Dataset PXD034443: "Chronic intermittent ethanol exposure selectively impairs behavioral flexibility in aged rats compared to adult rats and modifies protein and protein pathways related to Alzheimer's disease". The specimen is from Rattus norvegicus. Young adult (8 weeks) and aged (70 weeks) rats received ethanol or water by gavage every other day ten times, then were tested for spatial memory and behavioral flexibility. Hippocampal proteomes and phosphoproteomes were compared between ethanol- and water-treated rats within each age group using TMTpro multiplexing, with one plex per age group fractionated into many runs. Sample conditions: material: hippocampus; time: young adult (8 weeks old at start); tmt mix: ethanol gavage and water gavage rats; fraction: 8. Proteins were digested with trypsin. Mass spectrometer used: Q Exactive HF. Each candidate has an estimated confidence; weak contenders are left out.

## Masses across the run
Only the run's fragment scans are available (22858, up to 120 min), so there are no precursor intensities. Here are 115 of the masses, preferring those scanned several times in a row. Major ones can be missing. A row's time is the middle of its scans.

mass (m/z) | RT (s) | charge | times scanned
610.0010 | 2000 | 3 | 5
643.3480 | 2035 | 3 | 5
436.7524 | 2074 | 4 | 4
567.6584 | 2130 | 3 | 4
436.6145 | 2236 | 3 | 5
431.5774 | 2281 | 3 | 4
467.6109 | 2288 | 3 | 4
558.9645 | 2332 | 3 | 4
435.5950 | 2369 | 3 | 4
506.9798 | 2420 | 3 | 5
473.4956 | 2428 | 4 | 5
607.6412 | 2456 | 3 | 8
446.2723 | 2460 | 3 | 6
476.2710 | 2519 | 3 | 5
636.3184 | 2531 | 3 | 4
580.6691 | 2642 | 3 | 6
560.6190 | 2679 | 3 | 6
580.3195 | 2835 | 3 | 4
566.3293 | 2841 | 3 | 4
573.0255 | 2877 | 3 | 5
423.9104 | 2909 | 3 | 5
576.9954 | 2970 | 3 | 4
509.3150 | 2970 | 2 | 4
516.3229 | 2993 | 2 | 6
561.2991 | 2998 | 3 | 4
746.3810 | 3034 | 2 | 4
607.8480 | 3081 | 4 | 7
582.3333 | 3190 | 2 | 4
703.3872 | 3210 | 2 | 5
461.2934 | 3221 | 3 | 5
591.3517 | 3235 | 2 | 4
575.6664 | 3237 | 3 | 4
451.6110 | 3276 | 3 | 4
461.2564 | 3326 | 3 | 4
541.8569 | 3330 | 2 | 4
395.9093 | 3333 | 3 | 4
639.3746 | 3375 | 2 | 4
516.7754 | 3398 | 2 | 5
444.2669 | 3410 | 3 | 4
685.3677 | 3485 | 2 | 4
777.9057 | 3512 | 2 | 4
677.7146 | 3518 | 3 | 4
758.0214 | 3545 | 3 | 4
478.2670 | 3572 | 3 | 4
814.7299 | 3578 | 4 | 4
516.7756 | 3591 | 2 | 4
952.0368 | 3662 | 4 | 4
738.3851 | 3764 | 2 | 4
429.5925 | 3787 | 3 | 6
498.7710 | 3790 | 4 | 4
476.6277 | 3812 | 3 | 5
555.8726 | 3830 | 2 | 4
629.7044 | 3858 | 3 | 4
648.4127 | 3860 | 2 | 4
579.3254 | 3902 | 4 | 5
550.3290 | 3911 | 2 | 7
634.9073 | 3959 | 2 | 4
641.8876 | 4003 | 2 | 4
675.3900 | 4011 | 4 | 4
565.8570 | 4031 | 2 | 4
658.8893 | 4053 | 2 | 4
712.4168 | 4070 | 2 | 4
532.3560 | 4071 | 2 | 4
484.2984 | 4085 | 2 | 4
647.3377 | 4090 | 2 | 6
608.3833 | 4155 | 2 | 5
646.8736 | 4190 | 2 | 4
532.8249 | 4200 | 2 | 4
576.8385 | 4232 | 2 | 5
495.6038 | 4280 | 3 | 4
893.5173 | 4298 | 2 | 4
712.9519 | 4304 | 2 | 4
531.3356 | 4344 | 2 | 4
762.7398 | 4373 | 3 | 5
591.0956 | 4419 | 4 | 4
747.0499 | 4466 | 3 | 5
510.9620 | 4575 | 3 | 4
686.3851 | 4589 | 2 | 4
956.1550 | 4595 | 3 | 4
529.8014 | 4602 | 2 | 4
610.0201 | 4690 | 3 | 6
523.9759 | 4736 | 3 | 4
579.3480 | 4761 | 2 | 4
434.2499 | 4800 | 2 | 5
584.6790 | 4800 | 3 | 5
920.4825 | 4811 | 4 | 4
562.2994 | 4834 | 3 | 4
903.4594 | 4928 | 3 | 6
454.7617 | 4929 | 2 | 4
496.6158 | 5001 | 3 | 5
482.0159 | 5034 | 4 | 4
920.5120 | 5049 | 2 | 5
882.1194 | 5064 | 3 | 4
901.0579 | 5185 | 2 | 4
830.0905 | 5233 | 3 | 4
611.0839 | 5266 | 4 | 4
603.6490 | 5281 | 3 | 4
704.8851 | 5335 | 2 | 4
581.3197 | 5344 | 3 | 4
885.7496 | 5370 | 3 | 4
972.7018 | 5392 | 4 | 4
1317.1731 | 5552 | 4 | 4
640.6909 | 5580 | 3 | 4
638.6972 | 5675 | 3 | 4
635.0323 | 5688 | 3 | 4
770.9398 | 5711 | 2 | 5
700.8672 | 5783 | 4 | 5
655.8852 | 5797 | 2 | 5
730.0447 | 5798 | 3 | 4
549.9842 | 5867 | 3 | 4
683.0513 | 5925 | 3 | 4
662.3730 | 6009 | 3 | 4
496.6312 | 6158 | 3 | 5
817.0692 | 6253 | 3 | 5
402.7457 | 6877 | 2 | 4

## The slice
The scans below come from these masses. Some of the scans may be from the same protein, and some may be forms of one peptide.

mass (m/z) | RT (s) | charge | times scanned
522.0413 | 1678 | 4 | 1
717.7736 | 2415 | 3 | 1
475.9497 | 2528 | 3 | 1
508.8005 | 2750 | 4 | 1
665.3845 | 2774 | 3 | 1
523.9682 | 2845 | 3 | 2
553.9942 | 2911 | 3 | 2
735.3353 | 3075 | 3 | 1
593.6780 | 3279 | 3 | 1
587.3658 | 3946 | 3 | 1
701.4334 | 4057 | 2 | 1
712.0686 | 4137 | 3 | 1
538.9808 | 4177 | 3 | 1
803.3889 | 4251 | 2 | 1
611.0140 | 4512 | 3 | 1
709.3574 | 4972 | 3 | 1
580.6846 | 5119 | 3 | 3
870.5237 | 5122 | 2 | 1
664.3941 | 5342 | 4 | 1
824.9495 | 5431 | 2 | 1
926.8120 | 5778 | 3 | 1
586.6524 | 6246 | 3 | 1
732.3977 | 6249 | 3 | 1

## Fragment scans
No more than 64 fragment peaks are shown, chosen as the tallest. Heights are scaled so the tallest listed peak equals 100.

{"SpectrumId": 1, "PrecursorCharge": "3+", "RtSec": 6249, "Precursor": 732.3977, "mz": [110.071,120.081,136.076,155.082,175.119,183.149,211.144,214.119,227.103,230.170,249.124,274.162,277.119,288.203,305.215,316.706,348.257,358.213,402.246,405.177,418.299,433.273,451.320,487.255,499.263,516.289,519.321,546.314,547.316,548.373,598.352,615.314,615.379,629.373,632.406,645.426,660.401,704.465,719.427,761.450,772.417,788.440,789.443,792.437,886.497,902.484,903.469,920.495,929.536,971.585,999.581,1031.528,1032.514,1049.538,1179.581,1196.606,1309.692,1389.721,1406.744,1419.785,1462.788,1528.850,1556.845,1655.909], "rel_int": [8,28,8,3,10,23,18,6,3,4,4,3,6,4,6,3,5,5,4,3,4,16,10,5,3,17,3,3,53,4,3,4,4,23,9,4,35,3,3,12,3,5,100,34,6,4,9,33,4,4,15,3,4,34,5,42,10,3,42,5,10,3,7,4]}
Putative peptide: [TMTpro]-QNLEPLFEQYINNLR
P(correct): 0.99
Protein: Keratin, type II cytoskeletal 5 (KRT5, P13647, Homo sapiens) (or a close relative), a common contaminant
What each peak is: 120.081 immonium F | 136.076 immonium Y | 175.119 y1 | 183.149 PL-CO internal | 211.144 PL internal | 227.103 EP internal | 249.124 FE-CO internal | 277.119 FE internal | 288.203 y2 | 305.215 intact tag | 358.213 PLF internal | 402.246 y3 | 405.177 FEQ internal | 433.273 b1 | 487.255 EPLF internal | 499.263 y4-NH3 | 516.289 y4 | 519.321 a2 | 547.316 b2 | 615.314 PLFEQ internal | 629.373 y5 | 632.406 a3 | 660.401 b3 | 761.450 a4 | 772.417 b4-NH3 | 789.443 b4 | 792.437 y6 | 886.497 b5 | 903.469 y7-NH3 | 920.495 y7 | 971.585 a6 | 999.581 b6 | 1031.528 y8-H2O | 1032.514 y8-NH3 | 1049.538 y8 | 1179.581 y9-NH3 | 1196.606 y9 | 1309.692 y10 | 1389.721 y11-NH3 | 1406.744 y11

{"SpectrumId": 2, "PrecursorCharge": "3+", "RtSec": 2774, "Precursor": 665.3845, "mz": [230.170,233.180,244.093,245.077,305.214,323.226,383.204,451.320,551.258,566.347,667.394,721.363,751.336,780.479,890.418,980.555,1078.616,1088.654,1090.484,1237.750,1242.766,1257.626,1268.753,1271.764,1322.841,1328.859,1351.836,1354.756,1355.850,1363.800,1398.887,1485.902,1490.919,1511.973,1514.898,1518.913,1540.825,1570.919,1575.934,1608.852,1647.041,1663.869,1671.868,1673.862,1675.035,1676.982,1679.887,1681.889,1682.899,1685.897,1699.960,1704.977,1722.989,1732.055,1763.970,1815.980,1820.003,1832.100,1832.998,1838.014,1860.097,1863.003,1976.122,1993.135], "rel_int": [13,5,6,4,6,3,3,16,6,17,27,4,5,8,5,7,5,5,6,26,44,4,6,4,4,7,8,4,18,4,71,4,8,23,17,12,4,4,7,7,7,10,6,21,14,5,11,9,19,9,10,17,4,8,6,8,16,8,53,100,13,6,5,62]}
Putative peptide: [TMTpro]-K[TMTpro]K[TMTpro]NDIYGED
P(correct): 0.90
Protein: Rab GDP dissociation inhibitor beta (Gdi2, P50399)
What each peak is: 245.077 y2-H2O | 305.214 intact tag | 1257.626 y8 | 1398.887 b4 | 1511.973 b5 | 1647.041 a6 | 1675.035 b6 | 1732.055 b7

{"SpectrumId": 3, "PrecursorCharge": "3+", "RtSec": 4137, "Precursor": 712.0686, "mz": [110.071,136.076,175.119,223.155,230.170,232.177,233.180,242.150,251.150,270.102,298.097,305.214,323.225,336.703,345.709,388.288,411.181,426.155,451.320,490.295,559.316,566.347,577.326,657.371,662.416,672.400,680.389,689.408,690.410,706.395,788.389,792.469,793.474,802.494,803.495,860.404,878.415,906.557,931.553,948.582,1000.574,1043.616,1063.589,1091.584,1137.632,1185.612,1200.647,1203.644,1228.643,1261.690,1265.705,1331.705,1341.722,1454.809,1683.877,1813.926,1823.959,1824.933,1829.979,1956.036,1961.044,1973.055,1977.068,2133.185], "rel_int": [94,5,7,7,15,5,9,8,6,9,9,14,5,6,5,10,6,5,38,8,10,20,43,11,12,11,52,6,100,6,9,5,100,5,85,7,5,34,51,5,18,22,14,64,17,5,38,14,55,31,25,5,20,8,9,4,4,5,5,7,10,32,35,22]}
Putative peptide: [TMTpro]-GGASIIQC[Carbamidomethyl]HILNDK[TMTpro]
P(correct): 0.99
Protein: WD repeat-containing protein 48 (Wdr48, A6I3Y0)
What each peak is: 110.071 immonium H | 223.155 HI-CO internal | 242.150 IQ internal | 251.150 HI internal | 270.102 C[Carbamidomethyl]H-CO internal | 298.097 C[Carbamidomethyl]H internal | 305.214 intact tag | 411.181 C[Carbamidomethyl]HI internal | 426.155 QC[Carbamidomethyl]H internal | 451.320 y1 | 490.295 b3 | 559.316 b4-H2O | 566.347 y2 | 577.326 b4 | 662.416 a5 | 672.400 b5-H2O | 680.389 y3 | 690.410 b5 | 706.395 precursor-NH3+++ | 793.474 y4 | 803.495 b6 | 906.557 y5 | 931.553 b7 | 1043.616 y6 | 1063.589 a8 | 1091.584 b8 | 1200.647 a9 | 1203.644 y7 | 1228.643 b9 | 1331.705 y8 | 1341.722 b10 | 1454.809 b11 | 1683.877 b13

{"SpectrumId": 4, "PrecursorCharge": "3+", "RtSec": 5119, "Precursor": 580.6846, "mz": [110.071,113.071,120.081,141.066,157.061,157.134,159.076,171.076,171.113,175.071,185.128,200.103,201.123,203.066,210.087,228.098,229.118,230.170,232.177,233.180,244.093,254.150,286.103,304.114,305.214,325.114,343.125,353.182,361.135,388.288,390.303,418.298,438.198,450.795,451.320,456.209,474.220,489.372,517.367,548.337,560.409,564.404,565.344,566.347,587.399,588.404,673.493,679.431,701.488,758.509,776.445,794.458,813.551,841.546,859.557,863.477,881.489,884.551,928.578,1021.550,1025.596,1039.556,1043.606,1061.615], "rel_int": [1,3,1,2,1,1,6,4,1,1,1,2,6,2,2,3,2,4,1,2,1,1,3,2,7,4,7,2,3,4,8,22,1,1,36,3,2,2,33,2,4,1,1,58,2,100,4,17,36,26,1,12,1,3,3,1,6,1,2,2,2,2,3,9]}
Putative peptide: [TMTpro]-IVAIGTSDLDK[TMTpro]
P(correct): 0.99
Protein: Glutamate--cysteine ligase regulatory subunit (Gclm, P48508)
What each peak is: 141.066 GT-H2O internal | 157.134 AI-CO internal | 159.076 GT internal | 171.113 VA internal | 175.071 SD-CO internal | 185.128 AI internal | 201.123 DL-CO internal | 203.066 SD internal | 229.118 DL internal | 286.103 TSD-H2O internal | 304.114 TSD internal | 305.214 intact tag | 361.135 GTSD internal | 390.303 a1 | 418.298 b1 | 451.320 y1 | 489.372 a2 | 517.367 b2 | 548.337 y2-H2O | 560.409 a3 | 566.347 y2 | 588.404 b3 | 673.493 a4 | 679.431 y3 | 701.488 b4 | 758.509 b5 | 776.445 y4-H2O | 794.458 y4 | 841.546 b6-H2O | 859.557 b6 | 863.477 y5-H2O | 881.489 y5 | 928.578 b7-H2O | 1021.550 y7-H2O | 1039.556 y7 | 1043.606 b8-H2O | 1061.615 b8

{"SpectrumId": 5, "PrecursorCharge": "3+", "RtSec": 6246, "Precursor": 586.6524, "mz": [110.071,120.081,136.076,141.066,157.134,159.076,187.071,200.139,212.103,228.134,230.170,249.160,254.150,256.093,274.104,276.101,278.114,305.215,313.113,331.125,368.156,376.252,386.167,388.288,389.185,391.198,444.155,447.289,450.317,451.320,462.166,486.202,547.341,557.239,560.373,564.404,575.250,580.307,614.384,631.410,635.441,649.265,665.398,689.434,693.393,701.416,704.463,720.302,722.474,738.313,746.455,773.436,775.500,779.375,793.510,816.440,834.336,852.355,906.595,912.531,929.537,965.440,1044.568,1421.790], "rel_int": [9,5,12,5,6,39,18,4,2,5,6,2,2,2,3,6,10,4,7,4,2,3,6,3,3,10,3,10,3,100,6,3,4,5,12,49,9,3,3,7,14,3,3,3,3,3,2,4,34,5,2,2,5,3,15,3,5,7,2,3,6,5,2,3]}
Putative peptide: DASGMLYNLASAIK[TMTpro]
P(correct): 0.99
Protein: Serine/threonine-protein kinase DCLK1 (Dclk1, A0A8I5ZWQ8)
What each peak is: 136.076 immonium Y | 159.076 a2 | 187.071 b2 | 200.139 NL-CO internal | 228.134 NL internal | 256.093 b3-H2O | 274.104 b3 | 276.101 SGM internal | 278.114 YN internal | 305.215 intact tag | 313.113 b4-H2O | 331.125 b4 | 389.185 SGML internal | 391.198 LYN internal | 444.155 b5-H2O | 451.320 y1 | 462.166 b5 | 557.239 b6-H2O | 564.404 y2 | 575.250 b6 | 635.441 y3 | 704.463 y4-H2O | 720.302 b7-H2O | 722.474 y4 | 738.313 b7 | 775.500 y5-H2O | 793.510 y5 | 852.355 b8 | 906.595 y6 | 965.440 b9

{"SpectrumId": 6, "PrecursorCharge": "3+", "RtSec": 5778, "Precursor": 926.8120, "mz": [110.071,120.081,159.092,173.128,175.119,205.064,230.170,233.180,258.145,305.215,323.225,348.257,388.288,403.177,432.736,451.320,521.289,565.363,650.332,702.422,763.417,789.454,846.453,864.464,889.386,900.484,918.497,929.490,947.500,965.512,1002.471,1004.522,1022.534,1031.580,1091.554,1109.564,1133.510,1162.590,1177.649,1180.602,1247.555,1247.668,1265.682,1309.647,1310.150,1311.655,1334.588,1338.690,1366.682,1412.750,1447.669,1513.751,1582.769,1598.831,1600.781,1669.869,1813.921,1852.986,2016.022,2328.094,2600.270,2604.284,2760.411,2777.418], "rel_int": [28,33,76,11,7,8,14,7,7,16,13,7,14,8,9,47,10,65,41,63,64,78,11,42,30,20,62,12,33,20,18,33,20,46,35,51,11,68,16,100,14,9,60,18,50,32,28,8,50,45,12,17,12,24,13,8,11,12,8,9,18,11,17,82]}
Putative peptide: [TMTpro]-SEEITTGSAWFSFLESHNK[TMTpro]
P(correct): 0.99
Protein: Astrocytic phosphoprotein PEA-15 (Pea15, Q5U318)
What each peak is: 110.071 immonium H | 120.081 immonium F | 159.092 immonium W | 305.215 intact tag | 451.320 y1 | 521.289 b2 | 565.363 y2 | 650.332 b3 | 702.422 y3 | 763.417 b4 | 789.454 y4 | 846.453 b5-H2O | 864.464 b5 | 900.484 y5-H2O | 918.497 y5 | 947.500 b6-H2O | 965.512 b6 | 1004.522 b7-H2O | 1022.534 b7 | 1031.580 y6 | 1091.554 b8-H2O | 1109.564 b8 | 1162.590 b9-H2O | 1180.602 b9 | 1247.668 y8-H2O | 1265.682 y8 | 1338.690 a10 | 1366.682 b10 | 1412.750 y9 | 1513.751 b11 | 1582.769 b12-H2O | 1598.831 y10 | 1600.781 b12 | 1669.869 y11 | 1813.921 y13 | 2016.022 y15 | 2328.094 b18

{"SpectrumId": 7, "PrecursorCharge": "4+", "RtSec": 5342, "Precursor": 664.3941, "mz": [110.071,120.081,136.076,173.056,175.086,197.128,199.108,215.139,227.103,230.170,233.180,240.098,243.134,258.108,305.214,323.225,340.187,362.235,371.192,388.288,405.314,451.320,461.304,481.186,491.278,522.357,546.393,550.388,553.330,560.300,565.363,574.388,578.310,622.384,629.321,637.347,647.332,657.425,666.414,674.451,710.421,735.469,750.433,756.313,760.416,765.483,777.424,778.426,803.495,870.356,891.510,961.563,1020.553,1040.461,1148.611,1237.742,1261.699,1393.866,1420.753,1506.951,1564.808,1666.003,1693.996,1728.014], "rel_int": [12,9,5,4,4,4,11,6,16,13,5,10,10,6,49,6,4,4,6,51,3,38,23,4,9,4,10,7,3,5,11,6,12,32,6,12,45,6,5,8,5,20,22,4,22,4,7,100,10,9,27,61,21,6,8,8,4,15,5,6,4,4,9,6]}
Putative peptide: [TMTpro]-GESSILEQLK[TMTpro]PELGNK[TMTpro]
P(correct): 0.99
Protein: Phospholipase D1 (Pld1, P70496)
What each peak is: 199.108 PE-CO internal | 215.139 LE-CO internal | 227.103 PE internal | 240.098 EQ-H2O internal | 243.134 LE internal | 258.108 EQ internal | 305.214 intact tag | 340.187 PEL internal | 362.235 b1 | 371.192 LEQ internal | 451.320 y1 | 491.278 b2 | 546.393 LK[TMTpro] internal | 560.300 b3-H2O | 565.363 y2 | 578.310 b3 | 622.384 y3 | 647.332 b4-H2O | 674.451 QLK[TMTpro] internal | 735.469 y4 | 750.433 a5 | 760.416 b5-H2O | 778.426 b5 | 803.495 EQLK[TMTpro] internal | 891.510 b6 | 961.563 y6 | 1020.553 b7 | 1148.611 b8 | 1261.699 b9 | 1393.866 y7 | 1506.951 y8 | 1666.003 a10 | 1693.996 b10

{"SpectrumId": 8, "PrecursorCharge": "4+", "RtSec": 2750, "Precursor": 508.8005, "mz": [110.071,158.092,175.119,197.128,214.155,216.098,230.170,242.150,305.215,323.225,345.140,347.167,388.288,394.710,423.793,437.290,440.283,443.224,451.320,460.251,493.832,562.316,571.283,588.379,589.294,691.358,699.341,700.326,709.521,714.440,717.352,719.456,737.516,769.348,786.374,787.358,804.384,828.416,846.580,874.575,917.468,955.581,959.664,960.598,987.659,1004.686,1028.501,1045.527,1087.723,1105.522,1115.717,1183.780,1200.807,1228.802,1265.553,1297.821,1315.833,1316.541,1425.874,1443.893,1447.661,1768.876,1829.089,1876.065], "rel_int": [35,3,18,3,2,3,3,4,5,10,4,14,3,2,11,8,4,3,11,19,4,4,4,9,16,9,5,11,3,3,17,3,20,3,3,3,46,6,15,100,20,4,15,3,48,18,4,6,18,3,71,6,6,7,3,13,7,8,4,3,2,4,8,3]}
Putative peptide: [TMTpro]-K[TMTpro]HLQISQEIGDR
P(correct): 0.99
Protein: G-protein-signaling modulator 1 (Gpsm1, Q9R080)
What each peak is: 110.071 immonium H | 158.092 y1-NH3 | 175.119 y1 | 214.155 LQ-CO internal | 216.098 SQ internal | 242.150 LQ internal | 305.215 intact tag | 345.140 SQE internal | 347.167 y3 | 443.224 y4-NH3 | 460.251 y4 | 571.283 y5-H2O | 589.294 y5 | 699.341 y6-H2O | 700.326 y6-NH3 | 709.521 a1 | 717.352 y6 | 737.516 b1 | 786.374 y7-H2O | 787.358 y7-NH3 | 804.384 y7 | 846.580 a2 | 874.575 b2 | 917.468 y8 | 959.664 a3 | 987.659 b3 | 1028.501 y9-NH3 | 1045.527 y9 | 1087.723 a4 | 1115.717 b4 | 1200.807 a5 | 1228.802 b5 | 1297.821 b6-H2O | 1315.833 b6 | 1425.874 b7-H2O | 1443.893 b7

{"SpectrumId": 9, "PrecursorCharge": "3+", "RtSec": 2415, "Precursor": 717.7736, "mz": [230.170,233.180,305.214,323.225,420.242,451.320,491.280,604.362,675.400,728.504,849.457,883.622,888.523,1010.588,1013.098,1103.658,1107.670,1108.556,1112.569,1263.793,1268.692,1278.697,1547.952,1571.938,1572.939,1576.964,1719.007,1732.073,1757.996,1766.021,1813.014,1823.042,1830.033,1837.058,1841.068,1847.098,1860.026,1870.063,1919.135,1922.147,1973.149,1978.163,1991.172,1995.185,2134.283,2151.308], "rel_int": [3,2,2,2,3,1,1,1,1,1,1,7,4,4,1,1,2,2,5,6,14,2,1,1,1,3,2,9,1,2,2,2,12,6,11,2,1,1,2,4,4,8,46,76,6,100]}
Putative peptide: [TMTpro]-DAIAGRPPADK[TMTpro]K[TMTpro]
P(correct): 0.90
Protein: Similar to RIKEN cDNA 5730596K20 (Predicted) (RGD1309871_predicted, A6HZQ2)
What each peak is: 305.214 intact tag | 420.242 b1 | 451.320 y1 | 491.280 b2 | 604.362 b3 | 675.400 b4 | 883.622 y2 | 888.523 b6 | 1263.793 y6 | 1268.692 b10 | 1547.952 y9 | 1732.073 y11 | 2151.308 precursor

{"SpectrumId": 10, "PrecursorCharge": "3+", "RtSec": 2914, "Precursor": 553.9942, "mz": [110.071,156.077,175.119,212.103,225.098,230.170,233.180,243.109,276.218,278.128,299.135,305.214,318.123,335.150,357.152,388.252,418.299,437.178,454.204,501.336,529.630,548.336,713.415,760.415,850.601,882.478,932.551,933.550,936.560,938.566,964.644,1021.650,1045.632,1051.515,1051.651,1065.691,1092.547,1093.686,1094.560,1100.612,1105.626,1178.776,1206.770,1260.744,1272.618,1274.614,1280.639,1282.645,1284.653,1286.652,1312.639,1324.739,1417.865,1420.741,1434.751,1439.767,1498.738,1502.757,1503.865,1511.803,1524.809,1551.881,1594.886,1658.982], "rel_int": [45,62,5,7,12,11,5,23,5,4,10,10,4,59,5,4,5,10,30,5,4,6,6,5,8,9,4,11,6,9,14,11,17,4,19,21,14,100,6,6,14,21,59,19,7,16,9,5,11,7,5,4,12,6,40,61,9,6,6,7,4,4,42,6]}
Putative peptide: [TMTpro]-LK[TMTpro]NEIPNSH
P(correct): 0.99
Protein: Cystathionine beta-synthase (Cbs, P32232)
What each peak is: 110.071 immonium H | 156.077 y1 | 225.098 y2-H2O | 243.109 y2 | 299.135 PNS internal | 305.214 intact tag | 357.152 y3 | 418.299 b1 | 437.178 y4-NH3 | 454.204 y4 | 850.601 b2 | 964.644 b3 | 1065.691 a4 | 1093.686 b4 | 1178.776 a5 | 1206.770 b5 | 1417.865 b7

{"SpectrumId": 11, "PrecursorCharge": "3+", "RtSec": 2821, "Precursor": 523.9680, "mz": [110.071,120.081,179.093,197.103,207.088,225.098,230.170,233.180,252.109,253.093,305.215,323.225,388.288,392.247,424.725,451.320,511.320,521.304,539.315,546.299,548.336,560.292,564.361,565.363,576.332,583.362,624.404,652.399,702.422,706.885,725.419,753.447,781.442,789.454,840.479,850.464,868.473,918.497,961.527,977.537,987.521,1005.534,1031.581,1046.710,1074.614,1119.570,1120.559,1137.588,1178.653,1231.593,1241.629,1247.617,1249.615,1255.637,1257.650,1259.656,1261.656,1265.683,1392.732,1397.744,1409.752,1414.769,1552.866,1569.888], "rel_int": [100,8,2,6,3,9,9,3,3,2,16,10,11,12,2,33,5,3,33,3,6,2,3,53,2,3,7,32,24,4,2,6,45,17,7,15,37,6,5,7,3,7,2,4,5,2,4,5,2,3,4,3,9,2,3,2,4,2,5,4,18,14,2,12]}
Relative to scan 6, this peptide measures about 1208.53 Da lighter. Recurring here: scan 6's y1, y2, y3, y4, y5 and y6. Shifted by that mass: scan 6's b12 to 392.247 (b1 here), b18 to 1119.570 (b7 here).
Putative peptide: [TMTpro]-SFLESHNK[TMTpro]
P(correct): 0.99
Protein: Astrocytic phosphoprotein PEA-15 (Pea15, Q5U318)
What each peak is: 110.071 immonium H | 120.081 immonium F | 197.103 SH-CO internal | 207.088 SH-H2O internal | 225.098 SH internal | 252.109 HN internal | 305.215 intact tag | 392.247 b1 | 451.320 y1 | 511.320 a2 | 521.304 b2-H2O | 539.315 b2 | 548.336 y2-NH3 | 560.292 b7++ | 565.363 y2 | 624.404 a3 | 652.399 b3 | 702.422 y3 | 753.447 a4 | 781.442 b4 | 789.454 y4 | 840.479 a5 | 850.464 b5-H2O | 868.473 b5 | 918.497 y5 | 977.537 a6 | 987.521 b6-H2O | 1005.534 b6 | 1031.581 y6 | 1119.570 b7 | 1178.653 y7 | 1569.888 precursor

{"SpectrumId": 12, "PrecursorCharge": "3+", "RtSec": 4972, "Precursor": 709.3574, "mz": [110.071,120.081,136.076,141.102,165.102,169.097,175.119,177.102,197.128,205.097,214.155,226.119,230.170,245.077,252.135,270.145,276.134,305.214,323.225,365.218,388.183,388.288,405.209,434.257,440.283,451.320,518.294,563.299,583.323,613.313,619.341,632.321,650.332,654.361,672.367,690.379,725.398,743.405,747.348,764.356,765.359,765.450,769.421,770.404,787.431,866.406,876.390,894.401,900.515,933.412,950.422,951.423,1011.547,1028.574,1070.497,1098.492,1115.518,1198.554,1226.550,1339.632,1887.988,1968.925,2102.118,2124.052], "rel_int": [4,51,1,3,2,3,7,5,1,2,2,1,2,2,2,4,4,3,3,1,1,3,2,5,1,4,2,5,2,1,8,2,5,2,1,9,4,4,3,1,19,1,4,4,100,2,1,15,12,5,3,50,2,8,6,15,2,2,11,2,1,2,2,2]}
Putative peptide: [TMTpro]-EESDEGFQIPATITER
P(correct): 0.99
Protein: Serine/threonine-protein kinase DCLK1 (Dclk1, A0A8I5ZWQ8)
What each peak is: 120.081 immonium F | 141.102 PA-CO internal | 169.097 PA internal | 175.119 y1 | 177.102 GF-CO internal | 205.097 GF internal | 245.077 DE internal | 252.135 PAT-H2O internal | 270.145 PAT internal | 276.134 FQ internal | 305.214 intact tag | 388.183 y3-NH3 | 405.209 y3 | 434.257 b1 | 518.294 y4 | 563.299 b2 | 619.341 y5 | 632.321 b3-H2O | 650.332 b3 | 672.367 y6-H2O | 690.379 y6 | 747.348 b4-H2O | 765.359 b4 | 769.421 y7-H2O | 770.404 y7-NH3 | 787.431 y7 | 866.406 a5 | 876.390 b5-H2O | 894.401 b5 | 900.515 y8 | 933.412 b6-H2O | 951.423 b6 | 1011.547 y9-NH3 | 1028.574 y9 | 1070.497 a7 | 1098.492 b7 | 1198.554 a8 | 1226.550 b8 | 1339.632 b9

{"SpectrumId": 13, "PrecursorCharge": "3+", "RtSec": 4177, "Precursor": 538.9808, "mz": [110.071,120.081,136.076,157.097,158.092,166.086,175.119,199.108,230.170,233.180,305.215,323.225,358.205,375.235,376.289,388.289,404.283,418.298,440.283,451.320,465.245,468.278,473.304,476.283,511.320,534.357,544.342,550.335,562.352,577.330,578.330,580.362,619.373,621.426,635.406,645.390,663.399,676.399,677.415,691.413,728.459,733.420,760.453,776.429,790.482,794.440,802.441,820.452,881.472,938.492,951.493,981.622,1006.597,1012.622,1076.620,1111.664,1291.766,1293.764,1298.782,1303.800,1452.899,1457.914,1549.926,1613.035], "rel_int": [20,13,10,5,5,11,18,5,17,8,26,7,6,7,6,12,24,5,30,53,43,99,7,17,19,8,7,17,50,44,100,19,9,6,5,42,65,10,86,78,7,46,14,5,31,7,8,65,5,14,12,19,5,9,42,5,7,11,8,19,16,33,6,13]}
Putative peptide: [TMTpro]-C[Carbamidomethyl]IIVM[Oxidation]PEK[TMTpro] as its M+1 isotope
P(correct): 0.99
Protein: Cystathionine beta-synthase (Cbs, P32232)
What each peak is: 305.215 intact tag | 451.320 y1 | 465.245 b1 | 550.335 a2 | 562.352 y2-H2O | 578.330 b2 | 580.362 y2 | 677.415 y3 | 691.413 b3 | 760.453 y4-CH4SO | 790.482 b4

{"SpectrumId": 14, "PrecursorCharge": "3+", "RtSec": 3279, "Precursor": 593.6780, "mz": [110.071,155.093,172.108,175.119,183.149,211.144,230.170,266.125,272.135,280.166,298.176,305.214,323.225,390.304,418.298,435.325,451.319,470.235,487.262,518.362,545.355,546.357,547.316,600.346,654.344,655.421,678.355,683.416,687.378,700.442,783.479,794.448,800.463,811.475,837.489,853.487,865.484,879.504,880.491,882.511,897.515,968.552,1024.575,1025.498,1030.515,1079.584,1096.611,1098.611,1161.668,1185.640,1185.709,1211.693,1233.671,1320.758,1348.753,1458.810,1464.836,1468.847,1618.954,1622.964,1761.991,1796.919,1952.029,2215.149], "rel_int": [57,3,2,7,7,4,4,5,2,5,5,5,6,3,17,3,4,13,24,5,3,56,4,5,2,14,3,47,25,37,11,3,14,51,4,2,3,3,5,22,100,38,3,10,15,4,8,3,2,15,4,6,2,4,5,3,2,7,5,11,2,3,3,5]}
Putative peptide: [TMTpro]-LQHQAPLSIPTNR
P(correct): 0.99
Protein: Mitogen-activated protein kinase kinase kinase kinase (Map4k2, A6HZG5)
What each peak is: 110.071 immonium H | 175.119 y1 | 183.149 PL-CO internal | 211.144 PL internal | 266.125 QH internal | 272.135 y2-NH3 | 280.166 PLS-H2O internal | 298.176 PLS internal | 305.214 intact tag | 390.304 a1 | 418.298 b1 | 470.235 y4-NH3 | 487.262 y4 | 518.362 a2 | 546.357 b2 | 600.346 y5 | 655.421 a3 | 683.416 b3 | 687.378 y6 | 783.479 a4 | 794.448 b4-NH3 | 800.463 y7 | 811.475 b4 | 865.484 b5-NH3 | 879.504 y8-H2O | 880.491 y8-NH3 | 882.511 b5 | 897.515 y8 | 968.552 y9 | 1079.584 y10-NH3 | 1096.611 y10 | 1161.668 b8-H2O | 1233.671 y11

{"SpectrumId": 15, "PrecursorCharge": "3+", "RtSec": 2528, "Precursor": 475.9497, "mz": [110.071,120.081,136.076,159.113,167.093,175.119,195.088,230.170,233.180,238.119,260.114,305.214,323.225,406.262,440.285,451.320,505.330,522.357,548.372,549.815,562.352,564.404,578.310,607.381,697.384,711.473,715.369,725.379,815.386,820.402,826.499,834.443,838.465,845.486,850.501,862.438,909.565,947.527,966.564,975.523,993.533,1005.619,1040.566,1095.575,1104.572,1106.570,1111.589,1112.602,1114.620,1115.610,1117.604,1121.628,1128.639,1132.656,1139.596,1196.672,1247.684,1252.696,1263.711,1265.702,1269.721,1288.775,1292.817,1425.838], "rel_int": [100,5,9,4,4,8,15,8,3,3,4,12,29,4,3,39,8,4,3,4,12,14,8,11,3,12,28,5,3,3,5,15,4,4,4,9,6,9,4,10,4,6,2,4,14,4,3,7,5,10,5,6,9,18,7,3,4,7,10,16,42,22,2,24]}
Putative peptide: [TMTpro]-HGTDFLK[TMTpro]
P(correct): 0.95
Protein: Phospholipase D1 (Pld1, P70496)
What each peak is: 110.071 immonium H | 120.081 immonium F | 305.214 intact tag | 451.320 y1 | 564.404 y2 | 711.473 y3 | 715.369 b4 | 826.499 y4 | 834.443 a5 | 862.438 b5 | 947.527 a6 | 966.564 y6-H2O | 975.523 b6 | 1425.838 precursor

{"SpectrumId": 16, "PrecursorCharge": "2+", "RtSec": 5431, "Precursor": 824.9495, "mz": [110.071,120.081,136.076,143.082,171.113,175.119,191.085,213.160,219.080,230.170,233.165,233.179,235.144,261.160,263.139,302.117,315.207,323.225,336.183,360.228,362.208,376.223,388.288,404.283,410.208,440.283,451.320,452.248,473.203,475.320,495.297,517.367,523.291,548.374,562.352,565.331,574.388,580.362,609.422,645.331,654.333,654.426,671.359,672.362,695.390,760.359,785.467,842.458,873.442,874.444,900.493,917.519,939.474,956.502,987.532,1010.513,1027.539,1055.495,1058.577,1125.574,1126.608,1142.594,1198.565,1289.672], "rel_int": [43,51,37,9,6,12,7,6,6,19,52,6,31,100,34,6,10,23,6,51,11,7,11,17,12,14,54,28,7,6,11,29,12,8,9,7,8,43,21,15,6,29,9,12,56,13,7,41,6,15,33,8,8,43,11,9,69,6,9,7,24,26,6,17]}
Putative peptide: FLVYVANFDEK[TMTpro]
P(correct): 0.99
Protein: Rab GDP dissociation inhibitor beta (Gdi2, P50399)
What each peak is: 120.081 immonium F | 136.076 immonium Y | 171.113 VA internal | 213.160 LV internal | 233.165 a2 | 235.144 VY-CO internal | 261.160 b2 | 263.139 VY internal | 360.228 b3 | 362.208 VYV internal | 376.223 LVY internal | 451.320 y1 | 495.297 a4 | 523.291 b4 | 562.352 y2-H2O | 580.362 y2 | 695.390 y3 | 842.458 y4 | 939.474 y5-NH3 | 956.502 y5 | 1010.513 y6-NH3 | 1027.539 y6 | 1126.608 y7 | 1289.672 y8

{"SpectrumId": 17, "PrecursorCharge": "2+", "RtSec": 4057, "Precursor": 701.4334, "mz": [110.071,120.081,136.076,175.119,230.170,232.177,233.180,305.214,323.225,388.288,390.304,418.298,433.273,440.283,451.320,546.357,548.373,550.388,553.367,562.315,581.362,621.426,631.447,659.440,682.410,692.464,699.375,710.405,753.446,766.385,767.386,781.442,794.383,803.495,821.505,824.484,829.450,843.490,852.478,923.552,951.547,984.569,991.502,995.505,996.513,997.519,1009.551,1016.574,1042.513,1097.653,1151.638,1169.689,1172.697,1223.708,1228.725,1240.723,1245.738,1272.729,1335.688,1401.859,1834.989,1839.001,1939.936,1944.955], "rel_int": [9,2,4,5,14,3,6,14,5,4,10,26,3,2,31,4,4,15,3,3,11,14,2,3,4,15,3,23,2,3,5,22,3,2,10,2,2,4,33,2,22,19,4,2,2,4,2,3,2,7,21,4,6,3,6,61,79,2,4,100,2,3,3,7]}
Putative peptide: [TMTpro]-LYEAAVK[TMTpro]
P(correct): 0.99
Protein: N-alpha-acetyltransferase 25, NatB auxiliary subunit (Naa25, Q6QI44)
What each peak is: 136.076 immonium Y | 305.214 intact tag | 390.304 a1 | 418.298 b1 | 451.320 y1 | 550.388 y2 | 553.367 a2 | 581.362 b2 | 621.426 y3 | 682.410 a3 | 692.464 y4 | 710.405 b3 | 753.446 a4 | 781.442 b4 | 803.495 y5-H2O | 821.505 y5 | 824.484 a5 | 852.478 b5 | 923.552 a6 | 951.547 b6 | 984.569 y6 | 1401.859 precursor

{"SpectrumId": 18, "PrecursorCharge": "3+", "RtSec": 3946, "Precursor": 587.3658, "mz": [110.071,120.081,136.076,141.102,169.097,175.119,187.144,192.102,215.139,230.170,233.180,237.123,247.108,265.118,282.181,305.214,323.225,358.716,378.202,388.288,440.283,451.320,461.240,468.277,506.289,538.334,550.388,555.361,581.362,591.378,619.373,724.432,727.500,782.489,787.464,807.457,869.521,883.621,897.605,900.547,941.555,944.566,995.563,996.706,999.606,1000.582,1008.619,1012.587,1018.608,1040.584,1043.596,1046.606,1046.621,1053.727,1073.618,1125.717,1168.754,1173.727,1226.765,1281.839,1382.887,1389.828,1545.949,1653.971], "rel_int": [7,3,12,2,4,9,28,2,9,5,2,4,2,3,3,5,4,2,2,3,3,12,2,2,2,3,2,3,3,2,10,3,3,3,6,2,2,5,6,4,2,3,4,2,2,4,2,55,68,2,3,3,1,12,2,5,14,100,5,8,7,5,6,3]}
Putative peptide: TIYTIDGLK[TMTpro]K[TMTpro]
P(correct): 0.99
Protein: Serine/threonine-protein kinase DCLK1 (Dclk1, A0A8I5ZWQ8)
What each peak is: 136.076 immonium Y | 187.144 a2 | 215.139 b2 | 305.214 intact tag | 378.202 b3 | 451.320 y1 | 461.240 b4-H2O | 581.362 precursor-H2O+++ | 883.621 y2 | 996.706 y3 | 1053.727 y4 | 1168.754 y5 | 1281.839 y6 | 1382.887 y7 | 1545.949 y8

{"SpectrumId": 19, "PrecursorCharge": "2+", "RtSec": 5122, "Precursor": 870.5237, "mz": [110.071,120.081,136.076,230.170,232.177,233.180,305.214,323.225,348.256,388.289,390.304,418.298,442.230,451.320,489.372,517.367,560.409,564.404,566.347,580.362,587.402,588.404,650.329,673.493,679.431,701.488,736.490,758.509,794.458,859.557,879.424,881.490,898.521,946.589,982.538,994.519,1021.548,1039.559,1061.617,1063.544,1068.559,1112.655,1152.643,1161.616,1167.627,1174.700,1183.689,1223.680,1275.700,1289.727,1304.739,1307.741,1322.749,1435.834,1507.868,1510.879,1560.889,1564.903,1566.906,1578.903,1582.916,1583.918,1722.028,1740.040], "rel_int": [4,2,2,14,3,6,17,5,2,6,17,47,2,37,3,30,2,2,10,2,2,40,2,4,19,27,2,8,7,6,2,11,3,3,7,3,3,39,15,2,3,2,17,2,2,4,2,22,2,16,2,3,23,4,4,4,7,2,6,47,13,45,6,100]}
Same neutral mass as scan 4, in a different charge state and at about the same time. Shared peaks include scan 4's b6, b8, y1, y2, y3, y4, y5 and y7.
Putative peptide: [TMTpro]-IVAIGTSDLDK[TMTpro]
P(correct): 0.99
Protein: Glutamate--cysteine ligase regulatory subunit (Gclm, P48508)
What each peak is: 305.214 intact tag | 390.304 a1 | 418.298 b1 | 451.320 y1 | 489.372 a2 | 517.367 b2 | 560.409 a3 | 566.347 y2 | 588.404 b3 | 673.493 a4 | 679.431 y3 | 701.488 b4 | 758.509 b5 | 794.458 y4 | 859.557 b6 | 881.490 y5 | 946.589 b7 | 982.538 y6 | 1021.548 y7-H2O | 1039.559 y7 | 1061.617 b8 | 1152.643 y8 | 1174.700 b9 | 1223.680 y9 | 1289.727 b10 | 1304.739 y10-H2O | 1322.749 y10 | 1740.040 precursor

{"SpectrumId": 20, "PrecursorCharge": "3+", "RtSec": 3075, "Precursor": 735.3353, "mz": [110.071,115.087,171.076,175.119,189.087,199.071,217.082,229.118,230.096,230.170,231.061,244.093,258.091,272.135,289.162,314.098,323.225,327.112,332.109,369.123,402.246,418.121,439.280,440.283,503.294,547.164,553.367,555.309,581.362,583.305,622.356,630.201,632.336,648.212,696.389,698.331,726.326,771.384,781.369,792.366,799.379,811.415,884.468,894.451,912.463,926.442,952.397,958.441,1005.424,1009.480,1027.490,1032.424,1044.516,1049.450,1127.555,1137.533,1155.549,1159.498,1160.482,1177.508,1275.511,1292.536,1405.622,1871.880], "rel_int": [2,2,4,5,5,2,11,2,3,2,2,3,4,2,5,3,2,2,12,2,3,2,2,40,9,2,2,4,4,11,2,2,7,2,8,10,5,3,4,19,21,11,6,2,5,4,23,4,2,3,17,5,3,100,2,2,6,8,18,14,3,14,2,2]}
Putative peptide: [TMTpro]-TDDYLDQPC[Carbamidomethyl]C[Carbamidomethyl]ETINR
P(correct): 0.99
Protein: Rab GDP dissociation inhibitor beta (Gdi2, P50399)
What each peak is: 175.119 y1 | 229.118 LD internal | 230.096 PC[Carbamidomethyl]-CO internal | 231.061 DD internal | 244.093 DQ internal | 258.091 PC[Carbamidomethyl] internal | 272.135 y2-NH3 | 289.162 y2 | 402.246 y3 | 418.121 PC[Carbamidomethyl]C[Carbamidomethyl] internal | 503.294 y4 | 547.164 PC[Carbamidomethyl]C[Carbamidomethyl]E internal | 632.336 y5 | 648.212 PC[Carbamidomethyl]C[Carbamidomethyl]ET internal | 771.384 a4 | 781.369 b4-H2O | 792.366 y6 | 799.379 b4 | 884.468 a5 | 894.451 b5-H2O | 912.463 b5 | 952.397 y7 | 1009.480 b6-H2O | 1027.490 b6 | 1032.424 y8-NH3 | 1049.450 y8 | 1127.555 a7 | 1137.533 b7-H2O | 1155.549 b7 | 1159.498 y9-H2O | 1160.482 y9-NH3 | 1177.508 y9 | 1275.511 y10-NH3 | 1292.536 y10 | 1405.622 y11

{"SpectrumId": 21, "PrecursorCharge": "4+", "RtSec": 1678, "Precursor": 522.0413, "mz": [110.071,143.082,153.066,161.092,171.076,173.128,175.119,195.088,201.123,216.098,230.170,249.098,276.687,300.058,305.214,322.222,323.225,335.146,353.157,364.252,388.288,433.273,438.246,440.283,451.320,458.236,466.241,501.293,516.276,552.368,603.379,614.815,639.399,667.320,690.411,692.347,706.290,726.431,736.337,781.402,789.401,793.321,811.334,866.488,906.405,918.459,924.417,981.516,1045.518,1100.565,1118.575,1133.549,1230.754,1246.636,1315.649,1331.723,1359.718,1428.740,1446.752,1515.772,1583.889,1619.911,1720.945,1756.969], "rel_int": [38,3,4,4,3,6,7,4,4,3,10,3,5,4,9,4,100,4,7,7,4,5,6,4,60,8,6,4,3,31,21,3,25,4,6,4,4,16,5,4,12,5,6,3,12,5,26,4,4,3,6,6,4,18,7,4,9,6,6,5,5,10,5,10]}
Putative peptide: [TMTpro]-ISQHGGSSTSLSSTK[TMTpro]
P(correct): 0.90
Protein: Serine/threonine-protein kinase DCLK1 (Dclk1, A0A8I5ZWQ8)
What each peak is: 110.071 immonium H | 276.687 y2++ | 305.214 intact tag | 335.146 SQH-H2O internal | 353.157 SQH internal | 451.320 y1 | 552.368 y2 | 614.815 b10-H2O++ | 639.399 y3 | 726.431 y4 | 866.488 b6-H2O | 1246.636 b10 | 1331.723 a11 | 1359.718 b11 | 1428.740 b12-H2O | 1446.752 b12 | 1515.772 b13-H2O

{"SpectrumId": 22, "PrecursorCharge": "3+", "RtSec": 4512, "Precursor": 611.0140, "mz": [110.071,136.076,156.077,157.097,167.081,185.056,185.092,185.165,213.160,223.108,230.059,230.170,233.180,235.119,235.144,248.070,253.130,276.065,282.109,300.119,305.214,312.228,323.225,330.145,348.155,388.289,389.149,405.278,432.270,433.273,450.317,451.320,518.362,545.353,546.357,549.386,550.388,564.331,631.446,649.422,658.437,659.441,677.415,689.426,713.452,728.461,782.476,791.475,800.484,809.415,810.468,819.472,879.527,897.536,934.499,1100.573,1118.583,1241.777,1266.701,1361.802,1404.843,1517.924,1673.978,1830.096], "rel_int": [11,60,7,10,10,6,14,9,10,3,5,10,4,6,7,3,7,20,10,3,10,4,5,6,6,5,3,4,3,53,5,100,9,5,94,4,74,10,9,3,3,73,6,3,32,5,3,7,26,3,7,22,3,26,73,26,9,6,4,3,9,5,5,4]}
Putative peptide: [TMTpro]-QLIC[Carbamidomethyl]DPSYVK[TMTpro]
P(correct): 0.99
Protein: Rab GDP dissociation inhibitor beta (Gdi2, P50399)
What each peak is: 136.076 immonium Y | 157.097 PS-CO internal | 167.081 PS-H2O internal | 185.092 PS internal | 248.070 C[Carbamidomethyl]D-CO internal | 276.065 C[Carbamidomethyl]D internal | 282.109 DPS-H2O internal | 300.119 DPS internal | 305.214 intact tag | 330.145 PSY-H2O internal | 348.155 PSY internal | 389.149 IC[Carbamidomethyl]D internal | 405.278 a1 | 433.273 b1 | 451.320 y1 | 518.362 a2 | 546.357 b2 | 550.388 y2 | 631.446 a3 | 659.441 b3 | 713.452 y3 | 782.476 y4-H2O | 791.475 a4 | 800.484 y4 | 819.472 b4 | 879.527 y5-H2O | 897.536 y5 | 934.499 b5 | 1100.573 b7-H2O | 1118.583 b7

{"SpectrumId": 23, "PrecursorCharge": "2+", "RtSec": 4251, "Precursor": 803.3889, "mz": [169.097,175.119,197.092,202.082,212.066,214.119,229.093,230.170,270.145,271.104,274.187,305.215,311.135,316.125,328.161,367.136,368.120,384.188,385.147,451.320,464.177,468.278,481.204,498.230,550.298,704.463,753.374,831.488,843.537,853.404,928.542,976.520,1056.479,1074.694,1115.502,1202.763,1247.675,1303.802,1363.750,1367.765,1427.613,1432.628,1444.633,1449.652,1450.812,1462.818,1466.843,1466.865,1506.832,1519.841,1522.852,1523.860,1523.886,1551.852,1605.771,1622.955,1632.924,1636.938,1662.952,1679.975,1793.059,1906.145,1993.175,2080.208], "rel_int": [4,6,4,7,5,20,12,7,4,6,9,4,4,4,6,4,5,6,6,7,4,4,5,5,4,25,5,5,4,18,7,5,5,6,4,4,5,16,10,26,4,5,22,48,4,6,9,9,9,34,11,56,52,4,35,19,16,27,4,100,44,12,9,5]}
Putative peptide: [TMTpro]-GEFDSSEFEVR
P(correct): 0.90
Protein: Sorting nexin 7 (Snx7, F7EXP7)
What each peak is: 175.119 y1 | 274.187 y2 | 305.215 intact tag | 550.298 y4 | 753.374 b4 | 853.404 y7 | 1056.479 b7 | 1115.502 y9 | 1605.771 precursor

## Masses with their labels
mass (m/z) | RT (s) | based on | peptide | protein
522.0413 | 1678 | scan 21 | [TMTpro]-ISQHGGSSTSLSSTK[TMTpro] | Dclk1
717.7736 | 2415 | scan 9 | [TMTpro]-DAIAGRPPADK[TMTpro]K[TMTpro] | Similar to RIKEN cDNA 5730596K20 (Predicted) (A6HZQ2)
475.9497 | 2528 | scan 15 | [TMTpro]-HGTDFLK[TMTpro] | Pld1
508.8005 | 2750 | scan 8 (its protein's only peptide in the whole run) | [TMTpro]-K[TMTpro]HLQISQEIGDR | Gpsm1 (rests on one peptide)
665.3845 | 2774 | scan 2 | [TMTpro]-K[TMTpro]K[TMTpro]NDIYGED | Gdi2
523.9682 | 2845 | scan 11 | [TMTpro]-SFLESHNK[TMTpro] | Pea15
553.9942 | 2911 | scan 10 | [TMTpro]-LK[TMTpro]NEIPNSH | Cbs
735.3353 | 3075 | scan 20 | [TMTpro]-TDDYLDQPC[Carbamidomethyl]C[Carbamidomethyl]ETINR | Gdi2
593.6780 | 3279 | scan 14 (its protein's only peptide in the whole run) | [TMTpro]-LQHQAPLSIPTNR | Map4k2 (rests on one peptide)
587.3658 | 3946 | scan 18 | TIYTIDGLK[TMTpro]K[TMTpro] | Dclk1
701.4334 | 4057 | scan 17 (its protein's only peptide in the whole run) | [TMTpro]-LYEAAVK[TMTpro] | Naa25 (rests on one peptide)
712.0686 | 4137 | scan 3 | [TMTpro]-GGASIIQC[Carbamidomethyl]HILNDK[TMTpro] | Wdr48
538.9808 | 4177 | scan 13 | [TMTpro]-C[Carbamidomethyl]IIVM[Oxidation]PEK[TMTpro] as its M+1 isotope | Cbs
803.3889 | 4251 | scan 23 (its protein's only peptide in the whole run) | [TMTpro]-GEFDSSEFEVR | Snx7 (rests on one peptide)
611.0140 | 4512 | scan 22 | [TMTpro]-QLIC[Carbamidomethyl]DPSYVK[TMTpro] | Gdi2
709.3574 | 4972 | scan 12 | [TMTpro]-EESDEGFQIPATITER | Dclk1
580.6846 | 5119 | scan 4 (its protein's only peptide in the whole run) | [TMTpro]-IVAIGTSDLDK[TMTpro] | Gclm (rests on one peptide)
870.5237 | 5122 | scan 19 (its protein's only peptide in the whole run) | [TMTpro]-IVAIGTSDLDK[TMTpro] | Gclm (rests on one peptide)
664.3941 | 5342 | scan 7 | [TMTpro]-GESSILEQLK[TMTpro]PELGNK[TMTpro] | Pld1
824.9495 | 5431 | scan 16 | FLVYVANFDEK[TMTpro] | Gdi2
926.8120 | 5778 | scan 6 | [TMTpro]-SEEITTGSAWFSFLESHNK[TMTpro] | Pea15
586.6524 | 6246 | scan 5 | DASGMLYNLASAIK[TMTpro] | Dclk1
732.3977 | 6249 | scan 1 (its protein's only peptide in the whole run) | [TMTpro]-QNLEPLFEQYINNLR | KRT5 of Homo sapiens (or a close relative), a contaminant (rests on one peptide)

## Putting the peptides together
- Scans 2, 16, 20 and 22: 4 peptides of Rab GDP dissociation inhibitor beta (Gdi2, P50399). These scans cover residues 143-153, 194-208, 279-288 and 437-445 of its 445 residues.
- Scans 5, 12, 18 and 21: 4 peptides of Serine/threonine-protein kinase DCLK1 (Dclk1, A0A8I5ZWQ8). These scans cover residues 107-116, 346-360, 390-405 and 503-516 of its 756 residues.
- Scans 6 and 11: 2 peptides of Astrocytic phosphoprotein PEA-15 (Pea15, Q5U318). These scans cover residues 36-54 of its 130 residues.
- Scans 7 and 15: 2 peptides of Phospholipase D1 (Pld1, P70496). These scans cover residues 330-336 and 853-868 of its 1074 residues.
- Scans 10 and 13: 2 peptides of Cystathionine beta-synthase (Cbs, P32232). These scans cover residues 162-169 and 207-215 of its 561 residues.